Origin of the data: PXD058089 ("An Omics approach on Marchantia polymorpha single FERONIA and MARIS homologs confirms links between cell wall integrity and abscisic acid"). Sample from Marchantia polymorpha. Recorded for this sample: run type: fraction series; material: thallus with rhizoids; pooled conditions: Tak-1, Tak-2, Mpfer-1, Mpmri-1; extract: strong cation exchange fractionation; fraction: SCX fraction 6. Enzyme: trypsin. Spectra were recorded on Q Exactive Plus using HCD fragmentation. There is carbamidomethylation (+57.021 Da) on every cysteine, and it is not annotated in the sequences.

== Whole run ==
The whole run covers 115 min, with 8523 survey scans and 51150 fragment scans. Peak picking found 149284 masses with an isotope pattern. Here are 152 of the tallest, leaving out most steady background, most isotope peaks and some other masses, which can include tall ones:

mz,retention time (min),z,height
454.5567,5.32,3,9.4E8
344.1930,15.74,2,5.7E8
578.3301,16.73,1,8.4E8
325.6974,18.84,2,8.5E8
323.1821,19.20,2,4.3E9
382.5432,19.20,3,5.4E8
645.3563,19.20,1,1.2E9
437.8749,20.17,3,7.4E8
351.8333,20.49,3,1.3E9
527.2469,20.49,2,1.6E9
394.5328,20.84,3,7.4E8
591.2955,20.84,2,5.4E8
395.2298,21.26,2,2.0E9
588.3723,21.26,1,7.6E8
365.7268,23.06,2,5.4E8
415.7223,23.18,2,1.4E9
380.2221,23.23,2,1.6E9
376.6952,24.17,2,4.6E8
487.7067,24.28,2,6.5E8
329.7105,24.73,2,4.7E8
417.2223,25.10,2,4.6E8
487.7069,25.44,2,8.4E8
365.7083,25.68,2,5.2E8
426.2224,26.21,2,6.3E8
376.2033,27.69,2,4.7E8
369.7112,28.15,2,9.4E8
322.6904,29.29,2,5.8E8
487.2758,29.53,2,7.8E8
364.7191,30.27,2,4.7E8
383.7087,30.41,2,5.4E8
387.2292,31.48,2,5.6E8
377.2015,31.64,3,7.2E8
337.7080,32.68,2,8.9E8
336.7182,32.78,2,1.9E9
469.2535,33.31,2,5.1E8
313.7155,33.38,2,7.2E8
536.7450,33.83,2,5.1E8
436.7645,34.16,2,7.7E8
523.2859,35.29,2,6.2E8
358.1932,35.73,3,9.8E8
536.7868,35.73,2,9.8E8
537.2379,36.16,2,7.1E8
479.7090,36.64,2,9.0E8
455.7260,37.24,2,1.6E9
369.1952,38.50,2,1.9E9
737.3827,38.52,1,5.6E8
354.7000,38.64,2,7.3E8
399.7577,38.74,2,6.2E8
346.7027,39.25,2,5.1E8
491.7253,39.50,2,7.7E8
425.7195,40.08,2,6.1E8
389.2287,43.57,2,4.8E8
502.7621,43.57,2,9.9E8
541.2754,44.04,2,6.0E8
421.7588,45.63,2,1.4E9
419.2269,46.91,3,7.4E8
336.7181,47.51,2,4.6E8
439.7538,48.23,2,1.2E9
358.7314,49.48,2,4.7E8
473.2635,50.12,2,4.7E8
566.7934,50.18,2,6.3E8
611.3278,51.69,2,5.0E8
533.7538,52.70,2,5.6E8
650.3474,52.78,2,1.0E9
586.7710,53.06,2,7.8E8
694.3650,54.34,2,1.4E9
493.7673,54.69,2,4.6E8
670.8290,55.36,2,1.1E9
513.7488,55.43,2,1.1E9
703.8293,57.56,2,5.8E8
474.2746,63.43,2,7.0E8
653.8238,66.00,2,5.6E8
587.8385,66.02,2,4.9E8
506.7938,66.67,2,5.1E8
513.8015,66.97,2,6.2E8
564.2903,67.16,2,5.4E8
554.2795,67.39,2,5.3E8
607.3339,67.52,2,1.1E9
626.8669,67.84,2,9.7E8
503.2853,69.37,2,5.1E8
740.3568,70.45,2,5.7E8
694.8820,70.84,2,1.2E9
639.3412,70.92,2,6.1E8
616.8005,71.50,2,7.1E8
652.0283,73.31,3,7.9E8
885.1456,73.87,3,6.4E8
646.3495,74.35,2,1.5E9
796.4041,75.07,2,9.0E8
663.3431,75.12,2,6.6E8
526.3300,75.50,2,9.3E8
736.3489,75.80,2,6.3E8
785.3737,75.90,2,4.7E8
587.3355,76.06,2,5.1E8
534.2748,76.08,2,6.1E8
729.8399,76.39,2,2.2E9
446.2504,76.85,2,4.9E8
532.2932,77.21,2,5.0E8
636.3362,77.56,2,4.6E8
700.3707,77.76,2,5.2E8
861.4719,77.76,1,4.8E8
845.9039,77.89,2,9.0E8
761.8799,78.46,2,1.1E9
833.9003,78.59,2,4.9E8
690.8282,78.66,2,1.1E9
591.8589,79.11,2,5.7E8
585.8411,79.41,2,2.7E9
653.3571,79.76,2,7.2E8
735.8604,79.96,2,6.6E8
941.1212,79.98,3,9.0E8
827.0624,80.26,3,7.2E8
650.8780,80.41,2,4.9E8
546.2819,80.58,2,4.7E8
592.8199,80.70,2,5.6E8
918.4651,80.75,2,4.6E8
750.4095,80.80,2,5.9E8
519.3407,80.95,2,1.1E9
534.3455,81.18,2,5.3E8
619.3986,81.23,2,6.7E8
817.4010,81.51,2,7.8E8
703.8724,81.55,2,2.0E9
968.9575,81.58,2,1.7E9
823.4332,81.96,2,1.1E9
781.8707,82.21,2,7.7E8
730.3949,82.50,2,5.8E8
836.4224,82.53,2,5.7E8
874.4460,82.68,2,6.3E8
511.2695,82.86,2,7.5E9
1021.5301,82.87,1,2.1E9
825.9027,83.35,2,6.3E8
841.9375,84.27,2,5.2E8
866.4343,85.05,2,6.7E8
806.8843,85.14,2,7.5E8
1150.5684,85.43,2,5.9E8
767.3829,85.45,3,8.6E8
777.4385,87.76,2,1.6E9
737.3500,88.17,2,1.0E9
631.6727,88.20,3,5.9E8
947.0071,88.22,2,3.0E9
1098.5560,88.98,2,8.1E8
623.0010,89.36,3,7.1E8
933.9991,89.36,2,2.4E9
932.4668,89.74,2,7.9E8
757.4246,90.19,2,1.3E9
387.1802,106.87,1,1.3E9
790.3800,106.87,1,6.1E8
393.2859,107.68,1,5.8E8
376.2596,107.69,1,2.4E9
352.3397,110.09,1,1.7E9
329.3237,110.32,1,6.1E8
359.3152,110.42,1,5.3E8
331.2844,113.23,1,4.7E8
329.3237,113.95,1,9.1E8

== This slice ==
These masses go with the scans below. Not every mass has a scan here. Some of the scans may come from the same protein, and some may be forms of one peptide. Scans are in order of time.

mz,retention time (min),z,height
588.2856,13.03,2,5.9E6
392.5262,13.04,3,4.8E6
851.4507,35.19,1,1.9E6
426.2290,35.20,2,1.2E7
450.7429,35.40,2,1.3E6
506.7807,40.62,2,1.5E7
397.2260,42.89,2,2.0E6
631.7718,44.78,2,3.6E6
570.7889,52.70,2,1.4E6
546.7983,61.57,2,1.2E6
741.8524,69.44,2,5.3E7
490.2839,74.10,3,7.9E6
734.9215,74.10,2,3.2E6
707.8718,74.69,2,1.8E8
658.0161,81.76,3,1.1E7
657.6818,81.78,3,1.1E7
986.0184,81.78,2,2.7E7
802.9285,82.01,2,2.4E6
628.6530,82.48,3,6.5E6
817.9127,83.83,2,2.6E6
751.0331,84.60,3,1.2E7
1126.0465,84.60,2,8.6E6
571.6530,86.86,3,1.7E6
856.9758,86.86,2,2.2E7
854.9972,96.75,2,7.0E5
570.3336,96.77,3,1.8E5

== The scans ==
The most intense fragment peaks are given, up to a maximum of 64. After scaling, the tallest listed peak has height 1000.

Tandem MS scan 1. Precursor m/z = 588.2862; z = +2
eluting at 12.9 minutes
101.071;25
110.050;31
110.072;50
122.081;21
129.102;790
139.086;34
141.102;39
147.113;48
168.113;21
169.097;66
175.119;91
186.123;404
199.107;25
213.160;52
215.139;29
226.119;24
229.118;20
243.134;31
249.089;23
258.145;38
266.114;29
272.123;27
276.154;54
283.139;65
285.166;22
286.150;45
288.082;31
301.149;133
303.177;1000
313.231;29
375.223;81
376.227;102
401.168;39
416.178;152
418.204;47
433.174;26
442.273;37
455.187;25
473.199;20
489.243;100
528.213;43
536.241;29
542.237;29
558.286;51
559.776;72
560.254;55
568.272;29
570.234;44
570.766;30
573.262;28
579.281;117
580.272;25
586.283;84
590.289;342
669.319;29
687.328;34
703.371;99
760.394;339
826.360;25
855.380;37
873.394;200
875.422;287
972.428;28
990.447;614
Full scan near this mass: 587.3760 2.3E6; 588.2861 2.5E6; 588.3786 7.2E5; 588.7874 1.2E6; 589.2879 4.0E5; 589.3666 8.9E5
Proposed peptide: GKDDGLTADQR
P(correct): 99%
Other possibilities: none found
Peak identities: 175.119 = y1, 303.177 = y2, 418.204 = y3, 489.243 = y4, 590.289 = y5, 703.371 = y6, 760.394 = y7, 875.422 = y8, 990.447 = y9, 559.776 = y10++, 186.123 = b2, 301.149 = b3, 416.178 = b4, 473.199 = b5, 586.283 = b6, 687.328 = b7, 873.394 = b9, 285.166 = y2-H2O, 286.150 = y2-NH3, 573.262 = y5-NH3, 972.428 = y9-H2O, 168.113 = b2-H2O, 169.097 = b2-NH3, 283.139 = b3-H2O, 455.187 = b5-H2O, 568.272 = b6-H2O, 669.319 = b7-H2O, 855.380 = b9-H2O, 558.286 = a6, 579.281 = parent-H2O++, 215.139 = int LT, 288.082 = int DDG, 401.168 = int DDGL, 101.071 = imm(Q)

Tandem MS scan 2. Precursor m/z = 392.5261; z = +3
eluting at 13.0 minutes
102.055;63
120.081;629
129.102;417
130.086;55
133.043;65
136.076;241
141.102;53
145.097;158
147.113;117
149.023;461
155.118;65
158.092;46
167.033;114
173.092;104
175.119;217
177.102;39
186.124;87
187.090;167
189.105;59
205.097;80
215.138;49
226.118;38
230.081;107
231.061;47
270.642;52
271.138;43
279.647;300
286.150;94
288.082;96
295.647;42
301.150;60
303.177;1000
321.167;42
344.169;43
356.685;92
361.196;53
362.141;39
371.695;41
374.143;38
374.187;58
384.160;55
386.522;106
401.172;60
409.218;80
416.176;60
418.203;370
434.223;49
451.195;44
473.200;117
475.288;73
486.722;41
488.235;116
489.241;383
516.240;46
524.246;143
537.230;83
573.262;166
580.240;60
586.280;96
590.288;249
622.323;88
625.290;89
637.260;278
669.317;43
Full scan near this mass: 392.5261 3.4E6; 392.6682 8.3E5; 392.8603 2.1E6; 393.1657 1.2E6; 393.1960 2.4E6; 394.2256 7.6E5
The same neutral mass as scan 1, in a different charge state and at about the same time. The peaks in common include that scan's b4, b5, b6, y1, y2, y3, y4 and y5.
Proposed peptide: GKDDGLTADQR
P(correct): 99%
Other possibilities: none found
Peak identities: 175.119 = y1, 303.177 = y2, 418.203 = y3, 489.241 = y4, 590.288 = y5, 295.647 = y5++, 186.124 = b2, 301.150 = b3, 416.176 = b4, 473.200 = b5, 586.280 = b6, 344.169 = b7++, 158.092 = y1-NH3, 286.150 = y2-NH3, 573.262 = y5-NH3, 371.695 = y7-H2O++, 486.722 = y9-H2O++, 669.317 = b7-H2O, 386.522 = parent-H2O+++, 288.082 = int DDG

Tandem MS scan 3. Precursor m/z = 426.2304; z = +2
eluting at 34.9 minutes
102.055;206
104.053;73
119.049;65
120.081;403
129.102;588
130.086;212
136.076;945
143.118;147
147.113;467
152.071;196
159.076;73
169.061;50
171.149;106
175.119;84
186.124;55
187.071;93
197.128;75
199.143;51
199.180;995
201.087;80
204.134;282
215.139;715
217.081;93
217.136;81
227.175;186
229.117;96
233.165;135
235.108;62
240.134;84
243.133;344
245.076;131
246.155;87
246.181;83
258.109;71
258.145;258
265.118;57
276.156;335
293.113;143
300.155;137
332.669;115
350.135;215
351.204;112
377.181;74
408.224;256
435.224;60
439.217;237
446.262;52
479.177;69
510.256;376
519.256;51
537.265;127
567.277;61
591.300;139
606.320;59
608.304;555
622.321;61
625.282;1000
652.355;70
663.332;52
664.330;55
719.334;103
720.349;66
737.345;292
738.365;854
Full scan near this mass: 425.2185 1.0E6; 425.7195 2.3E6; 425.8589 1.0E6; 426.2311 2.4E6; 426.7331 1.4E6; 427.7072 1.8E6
Proposed peptide: ILDAYEK
P(correct): 99%
Other possibilities: none found
Peak identities: 147.113 = y1, 276.156 = y2, 439.217 = y3, 510.256 = y4, 625.282 = y5, 738.365 = y6, 227.175 = b2, 129.102 = y1-H2O, 130.086 = y1-NH3, 258.145 = y2-H2O, 720.349 = y6-H2O, 199.180 = a2, 159.076 = int DA-CO, 187.071 = int DA, 229.117 = int LD, 235.108 = int AY, 265.118 = int YE-CO, 293.113 = int YE, 300.155 = int LDA, 350.135 = int DAY, 479.177 = int DAYE, 102.055 = imm(E), 136.076 = imm(Y)

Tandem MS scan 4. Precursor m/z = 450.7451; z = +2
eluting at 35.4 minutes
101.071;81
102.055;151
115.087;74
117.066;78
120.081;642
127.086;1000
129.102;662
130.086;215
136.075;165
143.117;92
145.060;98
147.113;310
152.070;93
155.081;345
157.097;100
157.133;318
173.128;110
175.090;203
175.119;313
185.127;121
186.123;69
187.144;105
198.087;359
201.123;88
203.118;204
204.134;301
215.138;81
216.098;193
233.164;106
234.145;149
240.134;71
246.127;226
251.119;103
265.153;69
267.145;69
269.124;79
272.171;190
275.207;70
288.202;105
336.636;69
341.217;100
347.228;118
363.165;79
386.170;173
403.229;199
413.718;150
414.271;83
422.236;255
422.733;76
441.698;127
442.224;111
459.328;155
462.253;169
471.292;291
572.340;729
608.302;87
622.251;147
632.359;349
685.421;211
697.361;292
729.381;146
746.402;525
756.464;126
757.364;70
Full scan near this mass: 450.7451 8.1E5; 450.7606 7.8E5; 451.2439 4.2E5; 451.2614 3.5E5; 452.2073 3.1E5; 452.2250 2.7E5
Proposed peptide: GPNGLDLSK
P(correct): 99%
Other possibilities: none found
Peak identities: 147.113 = y1, 234.145 = y2, 347.228 = y3, 462.253 = y4, 632.359 = y6, 746.402 = y7, 155.081 = b2, 269.124 = b3, 129.102 = y1-H2O, 130.086 = y1-NH3, 729.381 = y7-NH3, 413.718 = y8-NH3++, 127.086 = a2, 442.224 = parent-NH3++
Looks chimeric with: GSAITGPIGK (2+), giving 145.060 = b2, 204.134 = y2, 216.098 = b3, 414.271 = y4, 471.292 = y5, 572.340 = y6, 685.421 = y7, 756.464 = y8

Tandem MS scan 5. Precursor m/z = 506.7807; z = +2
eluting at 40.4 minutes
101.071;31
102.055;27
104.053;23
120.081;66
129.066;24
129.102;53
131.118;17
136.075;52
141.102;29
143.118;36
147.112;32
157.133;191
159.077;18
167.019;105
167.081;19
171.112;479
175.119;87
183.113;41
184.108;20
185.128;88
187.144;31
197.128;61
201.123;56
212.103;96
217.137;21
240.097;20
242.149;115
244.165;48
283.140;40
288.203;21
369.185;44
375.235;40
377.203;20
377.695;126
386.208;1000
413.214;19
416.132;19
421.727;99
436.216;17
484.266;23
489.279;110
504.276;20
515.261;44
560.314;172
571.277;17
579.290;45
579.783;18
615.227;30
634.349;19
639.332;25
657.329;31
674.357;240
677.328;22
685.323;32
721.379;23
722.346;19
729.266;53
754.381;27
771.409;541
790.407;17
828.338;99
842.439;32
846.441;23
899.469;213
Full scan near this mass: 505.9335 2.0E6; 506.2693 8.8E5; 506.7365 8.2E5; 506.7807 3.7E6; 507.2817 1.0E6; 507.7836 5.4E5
Proposed peptide: LGAPNANSLR
P(correct): 99%
Other possibilities: none found
Peak identities: 175.119 = y1, 288.203 = y2, 375.235 = y3, 489.279 = y4, 560.314 = y5, 674.357 = y6, 771.409 = y7, 386.208 = y7++, 842.439 = y8, 421.727 = y8++, 899.469 = y9, 171.112 = b2, 242.149 = b3, 657.329 = y6-NH3, 754.381 = y7-NH3, 377.203 = y7-H2O++, 377.695 = y7-NH3++, 413.214 = y8-NH3++, 436.216 = b5-NH3, 143.118 = a2, 101.071 = int GA-CO, 129.066 = int GA, 183.113 = int SL-H2O, 184.108 = int PN-CO, 201.123 = int SL, 212.103 = int PN, 283.140 = int APN

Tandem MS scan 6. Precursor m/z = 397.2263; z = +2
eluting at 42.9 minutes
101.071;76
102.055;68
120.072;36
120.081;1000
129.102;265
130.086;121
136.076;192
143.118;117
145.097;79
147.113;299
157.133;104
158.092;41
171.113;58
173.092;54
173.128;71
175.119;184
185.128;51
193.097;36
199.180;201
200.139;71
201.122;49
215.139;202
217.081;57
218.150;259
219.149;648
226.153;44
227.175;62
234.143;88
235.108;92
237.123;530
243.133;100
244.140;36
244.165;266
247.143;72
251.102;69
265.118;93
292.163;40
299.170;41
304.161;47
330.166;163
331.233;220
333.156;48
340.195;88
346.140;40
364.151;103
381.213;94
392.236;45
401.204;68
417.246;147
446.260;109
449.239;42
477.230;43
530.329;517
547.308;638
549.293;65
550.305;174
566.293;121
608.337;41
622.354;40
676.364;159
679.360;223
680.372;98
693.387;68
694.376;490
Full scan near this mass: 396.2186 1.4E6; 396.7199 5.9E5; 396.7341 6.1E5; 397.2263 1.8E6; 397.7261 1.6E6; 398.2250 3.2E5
Proposed peptide: VFTDLAK
P(correct): 95%
Other possibilities: none found
Peak identities: 147.113 = y1, 218.150 = y2, 331.233 = y3, 446.260 = y4, 547.308 = y5, 694.376 = y6, 247.143 = b2, 129.102 = y1-H2O, 130.086 = y1-NH3, 200.139 = y2-H2O, 201.122 = y2-NH3, 676.364 = y6-H2O, 219.149 = a2, 157.133 = int LA-CO, 185.128 = int LA, 217.081 = int TD, 330.166 = int TDL, 346.140 = int FTD-H2O, 364.151 = int FTD, 401.204 = int TDLA, 477.230 = int FTDL, 120.081 = imm(F)

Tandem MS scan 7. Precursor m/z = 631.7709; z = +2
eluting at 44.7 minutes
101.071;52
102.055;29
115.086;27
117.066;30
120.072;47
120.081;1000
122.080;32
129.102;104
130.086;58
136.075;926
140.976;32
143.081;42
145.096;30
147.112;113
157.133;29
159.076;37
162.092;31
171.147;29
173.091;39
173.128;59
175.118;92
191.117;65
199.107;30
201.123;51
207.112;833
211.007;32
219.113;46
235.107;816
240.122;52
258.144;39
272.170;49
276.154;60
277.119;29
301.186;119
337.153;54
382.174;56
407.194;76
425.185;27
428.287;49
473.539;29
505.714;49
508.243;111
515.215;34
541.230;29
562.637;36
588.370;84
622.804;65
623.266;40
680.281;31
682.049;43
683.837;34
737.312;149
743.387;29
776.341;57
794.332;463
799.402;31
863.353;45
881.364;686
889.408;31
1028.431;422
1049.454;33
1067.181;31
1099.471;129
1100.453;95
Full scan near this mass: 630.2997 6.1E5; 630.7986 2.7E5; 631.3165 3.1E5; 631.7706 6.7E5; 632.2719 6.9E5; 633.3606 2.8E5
Proposed peptide: YAFSGGGDTMEK
P(correct): 99%
Other possibilities: none found
Peak identities: 147.112 = y1, 276.154 = y2, 407.194 = y3, 508.243 = y4, 623.266 = y5, 737.312 = y7, 794.332 = y8, 881.364 = y9, 1028.431 = y10, 1099.471 = y11, 235.107 = b2, 382.174 = b3, 129.102 = y1-H2O, 130.086 = y1-NH3, 258.144 = y2-H2O, 863.353 = y9-H2O, 505.714 = y10-H2O++, 541.230 = y11-H2O++, 207.112 = a2, 191.117 = int AF-CO, 219.113 = int AF, 102.055 = imm(E), 120.081 = imm(F), 136.075 = imm(Y)

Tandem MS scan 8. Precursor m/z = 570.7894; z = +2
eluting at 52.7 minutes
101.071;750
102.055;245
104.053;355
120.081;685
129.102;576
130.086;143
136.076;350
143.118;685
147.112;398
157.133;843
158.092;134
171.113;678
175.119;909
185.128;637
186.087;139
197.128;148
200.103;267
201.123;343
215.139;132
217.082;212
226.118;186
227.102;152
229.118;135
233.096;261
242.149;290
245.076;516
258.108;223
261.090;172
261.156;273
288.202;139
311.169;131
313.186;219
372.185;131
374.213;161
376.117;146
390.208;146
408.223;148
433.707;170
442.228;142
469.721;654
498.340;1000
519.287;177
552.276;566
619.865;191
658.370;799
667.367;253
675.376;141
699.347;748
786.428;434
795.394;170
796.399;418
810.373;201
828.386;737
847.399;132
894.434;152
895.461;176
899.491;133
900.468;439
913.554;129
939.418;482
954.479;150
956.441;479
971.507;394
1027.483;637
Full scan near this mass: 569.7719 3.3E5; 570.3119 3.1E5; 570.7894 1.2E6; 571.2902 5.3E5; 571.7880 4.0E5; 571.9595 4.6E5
Proposed peptide: IAQEFGSFNK
P(correct): 99%
Other possibilities: none found
Peak identities: 147.112 = y1, 261.156 = y2, 408.223 = y3, 552.276 = y5, 699.347 = y6, 828.386 = y7, 956.441 = y8, 1027.483 = y9, 185.128 = b2, 313.186 = b3, 442.228 = b4, 129.102 = y1-H2O, 130.086 = y1-NH3, 810.373 = y7-H2O, 939.418 = y8-NH3, 469.721 = y8-H2O++, 157.133 = a2, 101.071 = imm(Q), 102.055 = imm(E), 120.081 = imm(F)

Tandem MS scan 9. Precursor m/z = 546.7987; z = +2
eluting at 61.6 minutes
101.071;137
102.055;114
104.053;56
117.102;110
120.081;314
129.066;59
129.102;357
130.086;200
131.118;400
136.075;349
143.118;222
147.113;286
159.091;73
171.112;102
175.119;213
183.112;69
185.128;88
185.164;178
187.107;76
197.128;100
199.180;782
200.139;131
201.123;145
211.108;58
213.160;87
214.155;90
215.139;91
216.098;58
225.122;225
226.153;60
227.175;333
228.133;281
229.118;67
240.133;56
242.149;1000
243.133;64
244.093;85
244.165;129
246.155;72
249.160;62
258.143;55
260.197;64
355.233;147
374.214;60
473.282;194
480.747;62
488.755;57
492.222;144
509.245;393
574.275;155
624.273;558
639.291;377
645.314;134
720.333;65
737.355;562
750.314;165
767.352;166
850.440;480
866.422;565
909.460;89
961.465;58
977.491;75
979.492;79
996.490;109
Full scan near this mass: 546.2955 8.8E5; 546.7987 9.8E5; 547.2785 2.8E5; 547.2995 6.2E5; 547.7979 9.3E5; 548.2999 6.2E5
Proposed peptide: LIVQFGCQK
P(correct): 99%
Other possibilities: none found
Peak identities: 147.113 = y1, 492.222 = y4, 639.291 = y5, 767.352 = y6, 866.422 = y7, 979.492 = y8, 227.175 = b2, 129.102 = y1-H2O, 130.086 = y1-NH3, 258.143 = y2-NH3, 199.180 = a2, 101.071 = imm(Q), 120.081 = imm(F)

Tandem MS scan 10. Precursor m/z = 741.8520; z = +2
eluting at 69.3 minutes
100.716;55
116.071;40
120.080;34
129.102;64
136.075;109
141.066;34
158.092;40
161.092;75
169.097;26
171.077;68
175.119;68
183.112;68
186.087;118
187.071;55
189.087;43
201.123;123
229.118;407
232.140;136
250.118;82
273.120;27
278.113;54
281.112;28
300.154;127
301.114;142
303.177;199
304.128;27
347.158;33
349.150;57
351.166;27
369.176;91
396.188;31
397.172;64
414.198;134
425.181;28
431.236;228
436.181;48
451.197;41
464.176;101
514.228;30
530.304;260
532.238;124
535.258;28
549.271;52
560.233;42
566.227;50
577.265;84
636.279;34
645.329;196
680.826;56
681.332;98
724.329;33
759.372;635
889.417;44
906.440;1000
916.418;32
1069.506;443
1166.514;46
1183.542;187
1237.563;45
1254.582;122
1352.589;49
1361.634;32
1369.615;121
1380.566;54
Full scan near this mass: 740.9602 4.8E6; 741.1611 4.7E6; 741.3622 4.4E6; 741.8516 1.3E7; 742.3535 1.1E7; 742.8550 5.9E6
Proposed peptide: IDANYFNDVQAGR
P(correct): 99%
Other possibilities: none found
Peak identities: 175.119 = y1, 232.140 = y2, 303.177 = y3, 431.236 = y4, 530.304 = y5, 645.329 = y6, 759.372 = y7, 906.440 = y8, 1069.506 = y9, 535.258 = y9++, 1183.542 = y10, 1254.582 = y11, 1369.615 = y12, 229.118 = b2, 300.154 = b3, 414.198 = b4, 577.265 = b5, 724.329 = b6, 158.092 = y1-NH3, 889.417 = y8-NH3, 1166.514 = y10-NH3, 1237.563 = y11-NH3, 1352.589 = y12-NH3, 396.188 = b4-H2O, 397.172 = b4-NH3, 560.233 = b5-NH3, 201.123 = a2, 186.087 = int AN, 187.071 = int DA, 250.118 = int NY-CO, 278.113 = int NY, 301.114 = int DAN, 349.150 = int ANY, 425.181 = int NYF, 464.176 = int DANY, 120.080 = imm(F), 136.075 = imm(Y)

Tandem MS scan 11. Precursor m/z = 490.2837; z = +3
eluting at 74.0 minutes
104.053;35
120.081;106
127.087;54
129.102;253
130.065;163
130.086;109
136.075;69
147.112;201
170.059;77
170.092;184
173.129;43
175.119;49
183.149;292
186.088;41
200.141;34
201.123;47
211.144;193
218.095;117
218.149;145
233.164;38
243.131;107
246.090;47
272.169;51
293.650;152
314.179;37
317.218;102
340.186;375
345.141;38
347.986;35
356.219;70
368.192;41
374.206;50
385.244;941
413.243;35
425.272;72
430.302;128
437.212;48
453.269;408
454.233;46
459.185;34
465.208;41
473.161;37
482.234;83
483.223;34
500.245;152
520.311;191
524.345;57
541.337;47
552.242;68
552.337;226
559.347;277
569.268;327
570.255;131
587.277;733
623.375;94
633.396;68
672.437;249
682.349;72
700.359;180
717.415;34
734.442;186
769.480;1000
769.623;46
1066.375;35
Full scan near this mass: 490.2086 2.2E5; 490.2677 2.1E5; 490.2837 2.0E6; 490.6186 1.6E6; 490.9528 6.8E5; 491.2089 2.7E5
Proposed peptide: KNAADSIPLELVAK
P(correct): 99%
Other possibilities: none found
Peak identities: 147.112 = y1, 218.149 = y2, 317.218 = y3, 430.302 = y4, 559.347 = y5, 769.480 = y7, 385.244 = y7++, 314.179 = b3, 500.245 = b5, 587.277 = b6, 700.359 = b7, 129.102 = y1-H2O, 130.086 = y1-NH3, 200.141 = y2-H2O, 201.123 = y2-NH3, 541.337 = y5-H2O, 368.192 = b4-NH3, 482.234 = b5-H2O, 483.223 = b5-NH3, 569.268 = b6-H2O, 570.255 = b6-NH3, 682.349 = b7-H2O, 183.149 = int IP-CO, 186.088 = int NA, 211.144 = int IP, 340.186 = int PLE, 345.141 = int AADS, 356.219 = int LEL, 453.269 = int IPLE, 552.337 = int PLELV, 623.375 = int PLELVA

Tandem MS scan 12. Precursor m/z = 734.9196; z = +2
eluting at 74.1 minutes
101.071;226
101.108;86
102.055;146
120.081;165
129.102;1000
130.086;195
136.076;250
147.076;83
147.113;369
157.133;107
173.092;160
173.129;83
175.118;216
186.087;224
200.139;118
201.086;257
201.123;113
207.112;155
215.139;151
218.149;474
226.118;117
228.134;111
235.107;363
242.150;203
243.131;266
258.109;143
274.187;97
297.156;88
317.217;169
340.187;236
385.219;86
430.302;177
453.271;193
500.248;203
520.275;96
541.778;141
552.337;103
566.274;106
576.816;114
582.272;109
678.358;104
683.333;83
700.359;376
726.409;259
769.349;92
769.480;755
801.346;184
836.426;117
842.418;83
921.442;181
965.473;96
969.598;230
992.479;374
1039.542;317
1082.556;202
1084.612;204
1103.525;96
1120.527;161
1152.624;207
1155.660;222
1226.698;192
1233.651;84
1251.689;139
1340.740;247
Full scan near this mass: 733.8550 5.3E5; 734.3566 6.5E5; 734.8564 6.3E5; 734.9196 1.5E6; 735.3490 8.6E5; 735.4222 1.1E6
The same neutral mass as scan 11, in a different charge state and at about the same time. The peaks in common include that scan's b5, b7, y1, y2, y3, y4 and y7.
Proposed peptide: KNAADSIPLELVAK
P(correct): 99%
Other possibilities: none found
Peak identities: 147.113 = y1, 218.149 = y2, 317.217 = y3, 430.302 = y4, 769.480 = y7, 969.598 = y9, 1155.660 = y11, 1226.698 = y12, 1340.740 = y13, 385.219 = b4, 500.248 = b5, 700.359 = b7, 1039.542 = b10, 520.275 = b10++, 1152.624 = b11, 576.816 = b11++, 1251.689 = b12, 129.102 = y1-H2O, 130.086 = y1-NH3, 200.139 = y2-H2O, 201.123 = y2-NH3, 226.118 = b2-NH3, 297.156 = b3-NH3, 683.333 = b7-NH3, 101.108 = a1, 726.409 = parent-NH3++, 186.087 = int NA, 215.139 = int LE-CO, 243.131 = int LE, 258.109 = int AAD, 340.187 = int PLE, 453.271 = int IPLE, 552.337 = int PLELV, 102.055 = imm(E)

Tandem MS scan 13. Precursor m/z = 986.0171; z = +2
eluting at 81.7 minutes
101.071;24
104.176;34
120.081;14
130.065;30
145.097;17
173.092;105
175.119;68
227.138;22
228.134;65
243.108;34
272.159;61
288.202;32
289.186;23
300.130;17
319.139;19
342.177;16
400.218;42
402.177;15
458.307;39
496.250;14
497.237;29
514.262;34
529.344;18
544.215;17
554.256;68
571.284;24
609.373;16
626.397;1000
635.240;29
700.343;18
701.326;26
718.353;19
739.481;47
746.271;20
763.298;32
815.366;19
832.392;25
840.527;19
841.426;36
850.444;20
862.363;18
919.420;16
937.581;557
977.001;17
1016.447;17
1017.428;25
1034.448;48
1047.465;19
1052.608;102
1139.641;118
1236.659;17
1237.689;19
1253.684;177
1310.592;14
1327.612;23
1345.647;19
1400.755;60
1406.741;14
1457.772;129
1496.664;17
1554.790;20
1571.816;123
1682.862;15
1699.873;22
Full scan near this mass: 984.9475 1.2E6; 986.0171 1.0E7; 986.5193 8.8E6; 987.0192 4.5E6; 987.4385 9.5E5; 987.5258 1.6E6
Proposed peptide: TAVQNGFNSDPTIPAGLIR
P(correct): 99%
Other possibilities: none found
Peak identities: 175.119 = y1, 288.202 = y2, 458.307 = y4, 529.344 = y5, 626.397 = y6, 739.481 = y7, 840.527 = y8, 937.581 = y9, 1052.608 = y10, 1139.641 = y11, 1253.684 = y12, 1400.755 = y13, 1457.772 = y14, 1571.816 = y15, 1699.873 = y16, 850.444 = y16++, 173.092 = b2, 272.159 = b3, 400.218 = b4, 514.262 = b5, 571.284 = b6, 718.353 = b7, 832.392 = b8, 919.420 = b9, 1034.448 = b10, 1345.647 = b13, 609.373 = y6-NH3, 1236.659 = y12-NH3, 1554.790 = y15-NH3, 496.250 = b5-H2O, 497.237 = b5-NH3, 554.256 = b6-NH3, 700.343 = b7-H2O, 701.326 = b7-NH3, 815.366 = b8-NH3, 1016.447 = b10-H2O, 1017.428 = b10-NH3, 145.097 = a2, 228.134 = int VQ, 243.108 = int QN, 300.130 = int QNG, 319.139 = int NGF, 342.177 = int VQN, 101.071 = imm(Q), 120.081 = imm(F)

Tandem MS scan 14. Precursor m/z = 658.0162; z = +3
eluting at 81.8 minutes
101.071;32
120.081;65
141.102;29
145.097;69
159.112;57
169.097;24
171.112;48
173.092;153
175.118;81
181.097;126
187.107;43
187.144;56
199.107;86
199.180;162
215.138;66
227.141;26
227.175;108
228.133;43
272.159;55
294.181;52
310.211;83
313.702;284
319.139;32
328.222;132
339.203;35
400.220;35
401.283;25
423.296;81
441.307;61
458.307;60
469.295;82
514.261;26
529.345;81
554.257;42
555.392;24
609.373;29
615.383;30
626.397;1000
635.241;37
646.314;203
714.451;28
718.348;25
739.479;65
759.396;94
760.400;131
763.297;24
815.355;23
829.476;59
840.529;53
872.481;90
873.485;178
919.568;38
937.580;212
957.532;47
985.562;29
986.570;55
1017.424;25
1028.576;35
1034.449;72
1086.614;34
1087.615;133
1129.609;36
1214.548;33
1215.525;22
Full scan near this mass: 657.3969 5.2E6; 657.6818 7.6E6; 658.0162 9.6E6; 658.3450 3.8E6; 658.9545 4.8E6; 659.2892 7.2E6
Proposed peptide: TAVQNGFNSDPTIPAGLIR with an M+1 precursor
P(correct): 99%
Other possibilities: none found
Peak identities: 175.118 = y1, 401.283 = y3, 458.307 = y4, 529.345 = y5, 626.397 = y6, 313.702 = y6++, 739.479 = y7, 840.529 = y8, 937.580 = y9, 469.295 = y9++, 173.092 = b2, 272.159 = b3, 400.220 = b4, 514.261 = b5, 718.348 = b7, 1034.449 = b10, 609.373 = y6-NH3, 919.568 = y9-H2O, 554.257 = b6-NH3, 1017.424 = b10-NH3, 1214.548 = b12-H2O, 1215.525 = b12-NH3, 145.097 = a2, 141.102 = int PA-CO, 169.097 = int PA, 171.112 = int AV, 181.097 = int PT-H2O, 187.144 = int TI-CO, 199.107 = int PT, 199.180 = int LI-CO, 215.138 = int TI, 227.175 = int LI, 228.133 = int VQ, 319.139 = int NGF, 339.203 = int IPAG, 101.071 = imm(Q), 120.081 = imm(F)

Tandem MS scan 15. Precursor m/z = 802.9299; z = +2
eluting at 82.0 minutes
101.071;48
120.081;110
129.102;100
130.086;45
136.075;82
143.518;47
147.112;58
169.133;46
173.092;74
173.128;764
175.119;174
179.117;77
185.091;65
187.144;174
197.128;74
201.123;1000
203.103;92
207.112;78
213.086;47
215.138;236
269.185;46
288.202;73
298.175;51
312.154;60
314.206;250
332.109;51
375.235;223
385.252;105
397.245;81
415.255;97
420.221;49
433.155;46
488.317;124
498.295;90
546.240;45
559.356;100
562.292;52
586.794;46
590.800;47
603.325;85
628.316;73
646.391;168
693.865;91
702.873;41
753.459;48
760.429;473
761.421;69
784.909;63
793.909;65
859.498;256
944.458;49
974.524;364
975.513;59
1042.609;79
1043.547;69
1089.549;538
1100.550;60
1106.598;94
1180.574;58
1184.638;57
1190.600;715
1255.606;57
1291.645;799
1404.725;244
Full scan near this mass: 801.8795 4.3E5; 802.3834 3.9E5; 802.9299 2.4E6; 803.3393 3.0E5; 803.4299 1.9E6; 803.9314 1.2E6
Proposed peptide: SILTTDDVNSALSLR
P(correct): 99%
Other possibilities: none found
Peak identities: 175.119 = y1, 288.202 = y2, 375.235 = y3, 488.317 = y4, 559.356 = y5, 646.391 = y6, 760.429 = y7, 859.498 = y8, 974.524 = y9, 1089.549 = y10, 1190.600 = y11, 1291.645 = y12, 1404.725 = y13, 702.873 = y13++, 201.123 = b2, 314.206 = b3, 415.255 = b4, 586.794 = y11-H2O++, 693.865 = y13-H2O++, 397.245 = b4-H2O, 498.295 = b5-H2O, 173.128 = a2, 185.091 = int TT-H2O, 187.144 = int LT-CO, 197.128 = int LT-H2O, 203.103 = int TT, 215.138 = int LT, 332.109 = int TDD, 433.155 = int TTDD

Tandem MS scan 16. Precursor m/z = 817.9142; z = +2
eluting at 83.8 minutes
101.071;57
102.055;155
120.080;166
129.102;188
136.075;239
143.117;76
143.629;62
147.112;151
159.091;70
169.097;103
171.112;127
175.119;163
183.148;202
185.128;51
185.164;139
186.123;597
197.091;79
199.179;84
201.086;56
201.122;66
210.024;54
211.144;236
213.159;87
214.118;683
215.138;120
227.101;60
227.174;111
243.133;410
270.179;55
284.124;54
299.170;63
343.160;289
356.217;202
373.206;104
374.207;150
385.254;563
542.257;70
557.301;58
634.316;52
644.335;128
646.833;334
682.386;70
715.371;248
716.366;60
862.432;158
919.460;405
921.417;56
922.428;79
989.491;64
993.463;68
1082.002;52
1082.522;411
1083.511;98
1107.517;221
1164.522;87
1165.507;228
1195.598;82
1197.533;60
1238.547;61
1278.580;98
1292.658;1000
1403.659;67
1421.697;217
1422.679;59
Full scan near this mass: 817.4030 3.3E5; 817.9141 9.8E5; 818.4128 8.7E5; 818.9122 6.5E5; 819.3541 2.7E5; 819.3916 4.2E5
Proposed peptide: NVEPLYGFASGDPLR
P(correct): 99%
Other possibilities: none found
Peak identities: 175.119 = y1, 385.254 = y3, 557.301 = y5, 644.335 = y6, 715.371 = y7, 862.432 = y8, 919.460 = y9, 1082.522 = y10, 1195.598 = y11, 1292.658 = y12, 646.833 = y12++, 1421.697 = y13, 214.118 = b2, 343.160 = b3, 716.366 = b6, 197.091 = b2-NH3, 186.123 = a2, 183.148 = int PL-CO, 211.144 = int PL, 227.101 = int EP, 374.207 = int PLY, 102.055 = imm(E), 120.080 = imm(F), 136.075 = imm(Y)

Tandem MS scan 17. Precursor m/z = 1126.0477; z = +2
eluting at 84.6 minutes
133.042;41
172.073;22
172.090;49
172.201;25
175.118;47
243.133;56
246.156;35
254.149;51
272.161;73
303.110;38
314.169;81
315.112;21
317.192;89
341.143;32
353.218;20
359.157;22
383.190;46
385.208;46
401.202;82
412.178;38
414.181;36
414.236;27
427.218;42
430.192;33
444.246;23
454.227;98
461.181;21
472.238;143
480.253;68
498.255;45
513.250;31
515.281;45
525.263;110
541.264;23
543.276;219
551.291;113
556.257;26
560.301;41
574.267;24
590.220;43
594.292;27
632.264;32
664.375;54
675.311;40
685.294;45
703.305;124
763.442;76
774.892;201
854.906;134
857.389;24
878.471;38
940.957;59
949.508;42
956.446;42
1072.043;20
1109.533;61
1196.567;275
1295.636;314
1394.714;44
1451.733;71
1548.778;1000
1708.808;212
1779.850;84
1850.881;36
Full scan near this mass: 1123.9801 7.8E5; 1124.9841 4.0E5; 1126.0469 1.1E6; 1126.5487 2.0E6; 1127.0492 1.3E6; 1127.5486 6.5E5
Proposed peptide: SALEAACPGVVSCADVIAYAAR
P(correct): 99%
Other possibilities: none found
Peak identities: 175.118 = y1, 246.156 = y2, 317.192 = y3, 480.253 = y4, 551.291 = y5, 664.375 = y6, 763.442 = y7, 878.471 = y8, 949.508 = y9, 1109.533 = y10, 1196.567 = y11, 1295.636 = y12, 1394.714 = y13, 1451.733 = y14, 1548.778 = y15, 774.892 = y15++, 1708.808 = y16, 854.906 = y16++, 1779.850 = y17, 1850.881 = y18, 272.161 = b3, 401.202 = b4, 472.238 = b5, 543.276 = b6, 703.305 = b7, 956.446 = b10, 254.149 = b3-H2O, 383.190 = b4-H2O, 454.227 = b5-H2O, 525.263 = b6-H2O, 685.294 = b7-H2O, 444.246 = a5, 515.281 = a6, 675.311 = a7, 243.133 = int LE, 303.110 = int AAC, 314.169 = int ALE, 315.112 = int CPG, 353.218 = int PGVV, 385.208 = int ALEA, 414.181 = int CPGV, 133.042 = imm(C(cam))

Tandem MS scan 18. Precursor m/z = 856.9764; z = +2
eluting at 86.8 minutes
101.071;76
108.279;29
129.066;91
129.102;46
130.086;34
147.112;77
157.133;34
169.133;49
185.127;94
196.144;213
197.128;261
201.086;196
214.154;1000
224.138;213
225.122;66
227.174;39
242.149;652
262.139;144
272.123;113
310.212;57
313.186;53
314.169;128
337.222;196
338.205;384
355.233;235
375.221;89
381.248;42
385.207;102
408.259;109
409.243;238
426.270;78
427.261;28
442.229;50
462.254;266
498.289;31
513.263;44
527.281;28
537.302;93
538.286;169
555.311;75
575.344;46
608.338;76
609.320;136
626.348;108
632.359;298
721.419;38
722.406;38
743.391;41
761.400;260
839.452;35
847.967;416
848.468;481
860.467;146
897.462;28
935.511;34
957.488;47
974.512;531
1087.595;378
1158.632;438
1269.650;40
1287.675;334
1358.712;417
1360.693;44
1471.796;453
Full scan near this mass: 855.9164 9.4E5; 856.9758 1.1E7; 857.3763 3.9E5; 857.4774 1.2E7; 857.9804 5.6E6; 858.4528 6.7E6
Proposed peptide: QILAEAINVEGLSLDK
P(correct): 99%
Other possibilities: none found
Peak identities: 147.112 = y1, 262.139 = y2, 375.221 = y3, 462.254 = y4, 632.359 = y6, 761.400 = y7, 860.467 = y8, 974.512 = y9, 1087.595 = y10, 1158.632 = y11, 1287.675 = y12, 1358.712 = y13, 1471.796 = y14, 242.149 = b2, 355.233 = b3, 426.270 = b4, 555.311 = b5, 626.348 = b6, 129.102 = y1-H2O, 130.086 = y1-NH3, 743.391 = y7-H2O, 957.488 = y9-NH3, 224.138 = b2-H2O, 225.122 = b2-NH3, 337.222 = b3-H2O, 338.205 = b3-NH3, 408.259 = b4-H2O, 409.243 = b4-NH3, 537.302 = b5-H2O, 538.286 = b5-NH3, 608.338 = b6-H2O, 609.320 = b6-NH3, 721.419 = b7-H2O, 722.406 = b7-NH3, 935.511 = b9-NH3, 101.071 = a1, 214.154 = a2, 847.967 = parent-H2O++, 157.133 = int LA-CO, 185.127 = int LA, 201.086 = int AE, 227.174 = int IL, 272.123 = int AEA, 314.169 = int LAE, 385.207 = int LAEA, 848.468 = parent-H2O++ 13C

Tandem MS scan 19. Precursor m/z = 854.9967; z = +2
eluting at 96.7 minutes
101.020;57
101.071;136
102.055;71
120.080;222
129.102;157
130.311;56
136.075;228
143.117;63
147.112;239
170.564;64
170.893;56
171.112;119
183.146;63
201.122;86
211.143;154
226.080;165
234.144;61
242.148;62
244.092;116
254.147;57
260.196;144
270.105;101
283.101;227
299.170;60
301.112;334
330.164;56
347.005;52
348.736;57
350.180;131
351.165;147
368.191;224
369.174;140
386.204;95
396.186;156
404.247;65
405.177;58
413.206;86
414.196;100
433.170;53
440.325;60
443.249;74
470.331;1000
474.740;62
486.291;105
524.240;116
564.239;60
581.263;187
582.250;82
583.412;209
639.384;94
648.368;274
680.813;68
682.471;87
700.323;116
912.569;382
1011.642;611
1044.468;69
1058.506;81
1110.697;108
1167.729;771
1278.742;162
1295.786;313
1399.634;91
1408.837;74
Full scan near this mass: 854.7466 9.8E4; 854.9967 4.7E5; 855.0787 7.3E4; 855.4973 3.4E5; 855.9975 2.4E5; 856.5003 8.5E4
Proposed peptide: ENGLQGVVTEVLPILK
P(correct): 99%
Other possibilities: none found
Peak identities: 147.112 = y1, 260.196 = y2, 470.331 = y4, 583.412 = y5, 912.569 = y8, 1011.642 = y9, 1110.697 = y10, 1167.729 = y11, 1295.786 = y12, 244.092 = b2, 301.112 = b3, 414.196 = b4, 129.102 = y1-H2O, 639.384 = y12-H2O++, 226.080 = b2-H2O, 283.101 = b3-H2O, 396.186 = b4-H2O, 524.240 = b5-H2O, 581.263 = b6-H2O, 582.250 = b6-NH3, 102.055 = a1, 386.204 = a4, 143.117 = int GL-CO, 171.112 = int GL, 183.146 = int LP-CO, 201.122 = int VT, 211.143 = int LP, 242.148 = int LQ, 299.170 = int GLQ, 330.164 = int VTE, 443.249 = int TEVL, 101.071 = imm(Q)

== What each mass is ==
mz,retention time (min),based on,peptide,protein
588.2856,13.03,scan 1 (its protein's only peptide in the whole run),GKDDGLTADQR,Small EDRK-rich factor-like N-terminal domain-containing protein (A0A176WKU0) (rests on one peptide)
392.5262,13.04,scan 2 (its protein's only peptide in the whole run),GKDDGLTADQR,Small EDRK-rich factor-like N-terminal domain-containing protein (A0A176WKU0) (rests on one peptide)
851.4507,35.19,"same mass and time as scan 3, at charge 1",ILDAYEK,"Tryptophan--tRNA ligase, cytoplasmic (A0A176VRN9)"
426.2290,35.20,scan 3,ILDAYEK,"Tryptophan--tRNA ligase, cytoplasmic (A0A176VRN9)"
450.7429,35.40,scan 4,GPNGLDLSK,psbC
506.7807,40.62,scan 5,LGAPNANSLR,Plant heme peroxidase family profile domain-containing protein (A0A176W3Y4)
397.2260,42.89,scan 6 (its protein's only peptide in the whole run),VFTDLAK,Uncharacterized protein (A0A176VWH8) (rests on one peptide)
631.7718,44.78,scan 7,YAFSGGGDTMEK,"Tryptophan--tRNA ligase, cytoplasmic (A0A176VRN9)"
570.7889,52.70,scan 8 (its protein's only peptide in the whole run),IAQEFGSFNK,Uncharacterized protein (A0A176WIQ6) (rests on one peptide)
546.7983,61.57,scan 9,LIVQFGCQK,"Tryptophan--tRNA ligase, cytoplasmic (A0A176VRN9)"
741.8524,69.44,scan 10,IDANYFNDVQAGR,Plant heme peroxidase family profile domain-containing protein (A0A176W3Y4)
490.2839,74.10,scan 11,KNAADSIPLELVAK,Eukaryotic translation initiation factor 3 subunit K (A0AAF6BJW0)
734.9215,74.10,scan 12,KNAADSIPLELVAK,Eukaryotic translation initiation factor 3 subunit K (A0AAF6BJW0)
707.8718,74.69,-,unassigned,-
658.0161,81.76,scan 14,TAVQNGFNSDPTIPAGLIR with an M+1 precursor,Plant heme peroxidase family profile domain-containing protein (A0A176W3Y4)
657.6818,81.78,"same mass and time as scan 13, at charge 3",TAVQNGFNSDPTIPAGLIR,Plant heme peroxidase family profile domain-containing protein (A0A176W3Y4)
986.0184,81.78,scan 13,TAVQNGFNSDPTIPAGLIR,Plant heme peroxidase family profile domain-containing protein (A0A176W3Y4)
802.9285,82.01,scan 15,SILTTDDVNSALSLR,TATA box binding protein associated factor (TAF) histone-like fold domain-containing protein (A0A176VBH1)
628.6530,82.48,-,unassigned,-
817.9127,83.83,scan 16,NVEPLYGFASGDPLR,TATA box binding protein associated factor (TAF) histone-like fold domain-containing protein (A0A176VBH1)
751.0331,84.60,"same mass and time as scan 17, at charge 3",SALEAACPGVVSCADVIAYAAR,Plant heme peroxidase family profile domain-containing protein (A0A176W3Y4)
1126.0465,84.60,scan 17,SALEAACPGVVSCADVIAYAAR,Plant heme peroxidase family profile domain-containing protein (A0A176W3Y4)
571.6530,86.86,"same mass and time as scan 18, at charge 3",QILAEAINVEGLSLDK,Eukaryotic translation initiation factor 3 subunit K (A0AAF6BJW0)
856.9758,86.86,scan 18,QILAEAINVEGLSLDK,Eukaryotic translation initiation factor 3 subunit K (A0AAF6BJW0)
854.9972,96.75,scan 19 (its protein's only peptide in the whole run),ENGLQGVVTEVLPILK,glycerophosphodiester phosphodiesterase (A0A176WKX4) (rests on one peptide)
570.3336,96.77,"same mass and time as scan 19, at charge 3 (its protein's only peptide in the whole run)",ENGLQGVVTEVLPILK,glycerophosphodiester phosphodiesterase (A0A176WKX4) (rests on one peptide)

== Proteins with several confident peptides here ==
- Scans 3, 7 and 9: 3 peptides of Tryptophan--tRNA ligase, cytoplasmic (AXG93_333s1200, A0A176VRN9). These scans cover residues 54-62, 97-103 and 324-335 of its 420 residues.
- Scans 5, 10, 13, 14 and 17: 4 peptides of Plant heme peroxidase family profile domain-containing protein (AXG93_4476s1010, A0A176W3Y4). These scans cover residues 173-191, 216-225, 235-256 and 378-390 of its 449 residues.
- Scans 11, 12 and 18: 2 peptides of Eukaryotic translation initiation factor 3 subunit K (Mp_5g18860, A0AAF6BJW0). These scans cover residues 156-171 and 208-221 of its 227 residues.
- Scans 15 and 16: 2 peptides of TATA box binding protein associated factor (TAF) histone-like fold domain-containing protein (AXG93_723s1000, A0A176VBH1). These scans cover residues 54-83 of its 548 residues.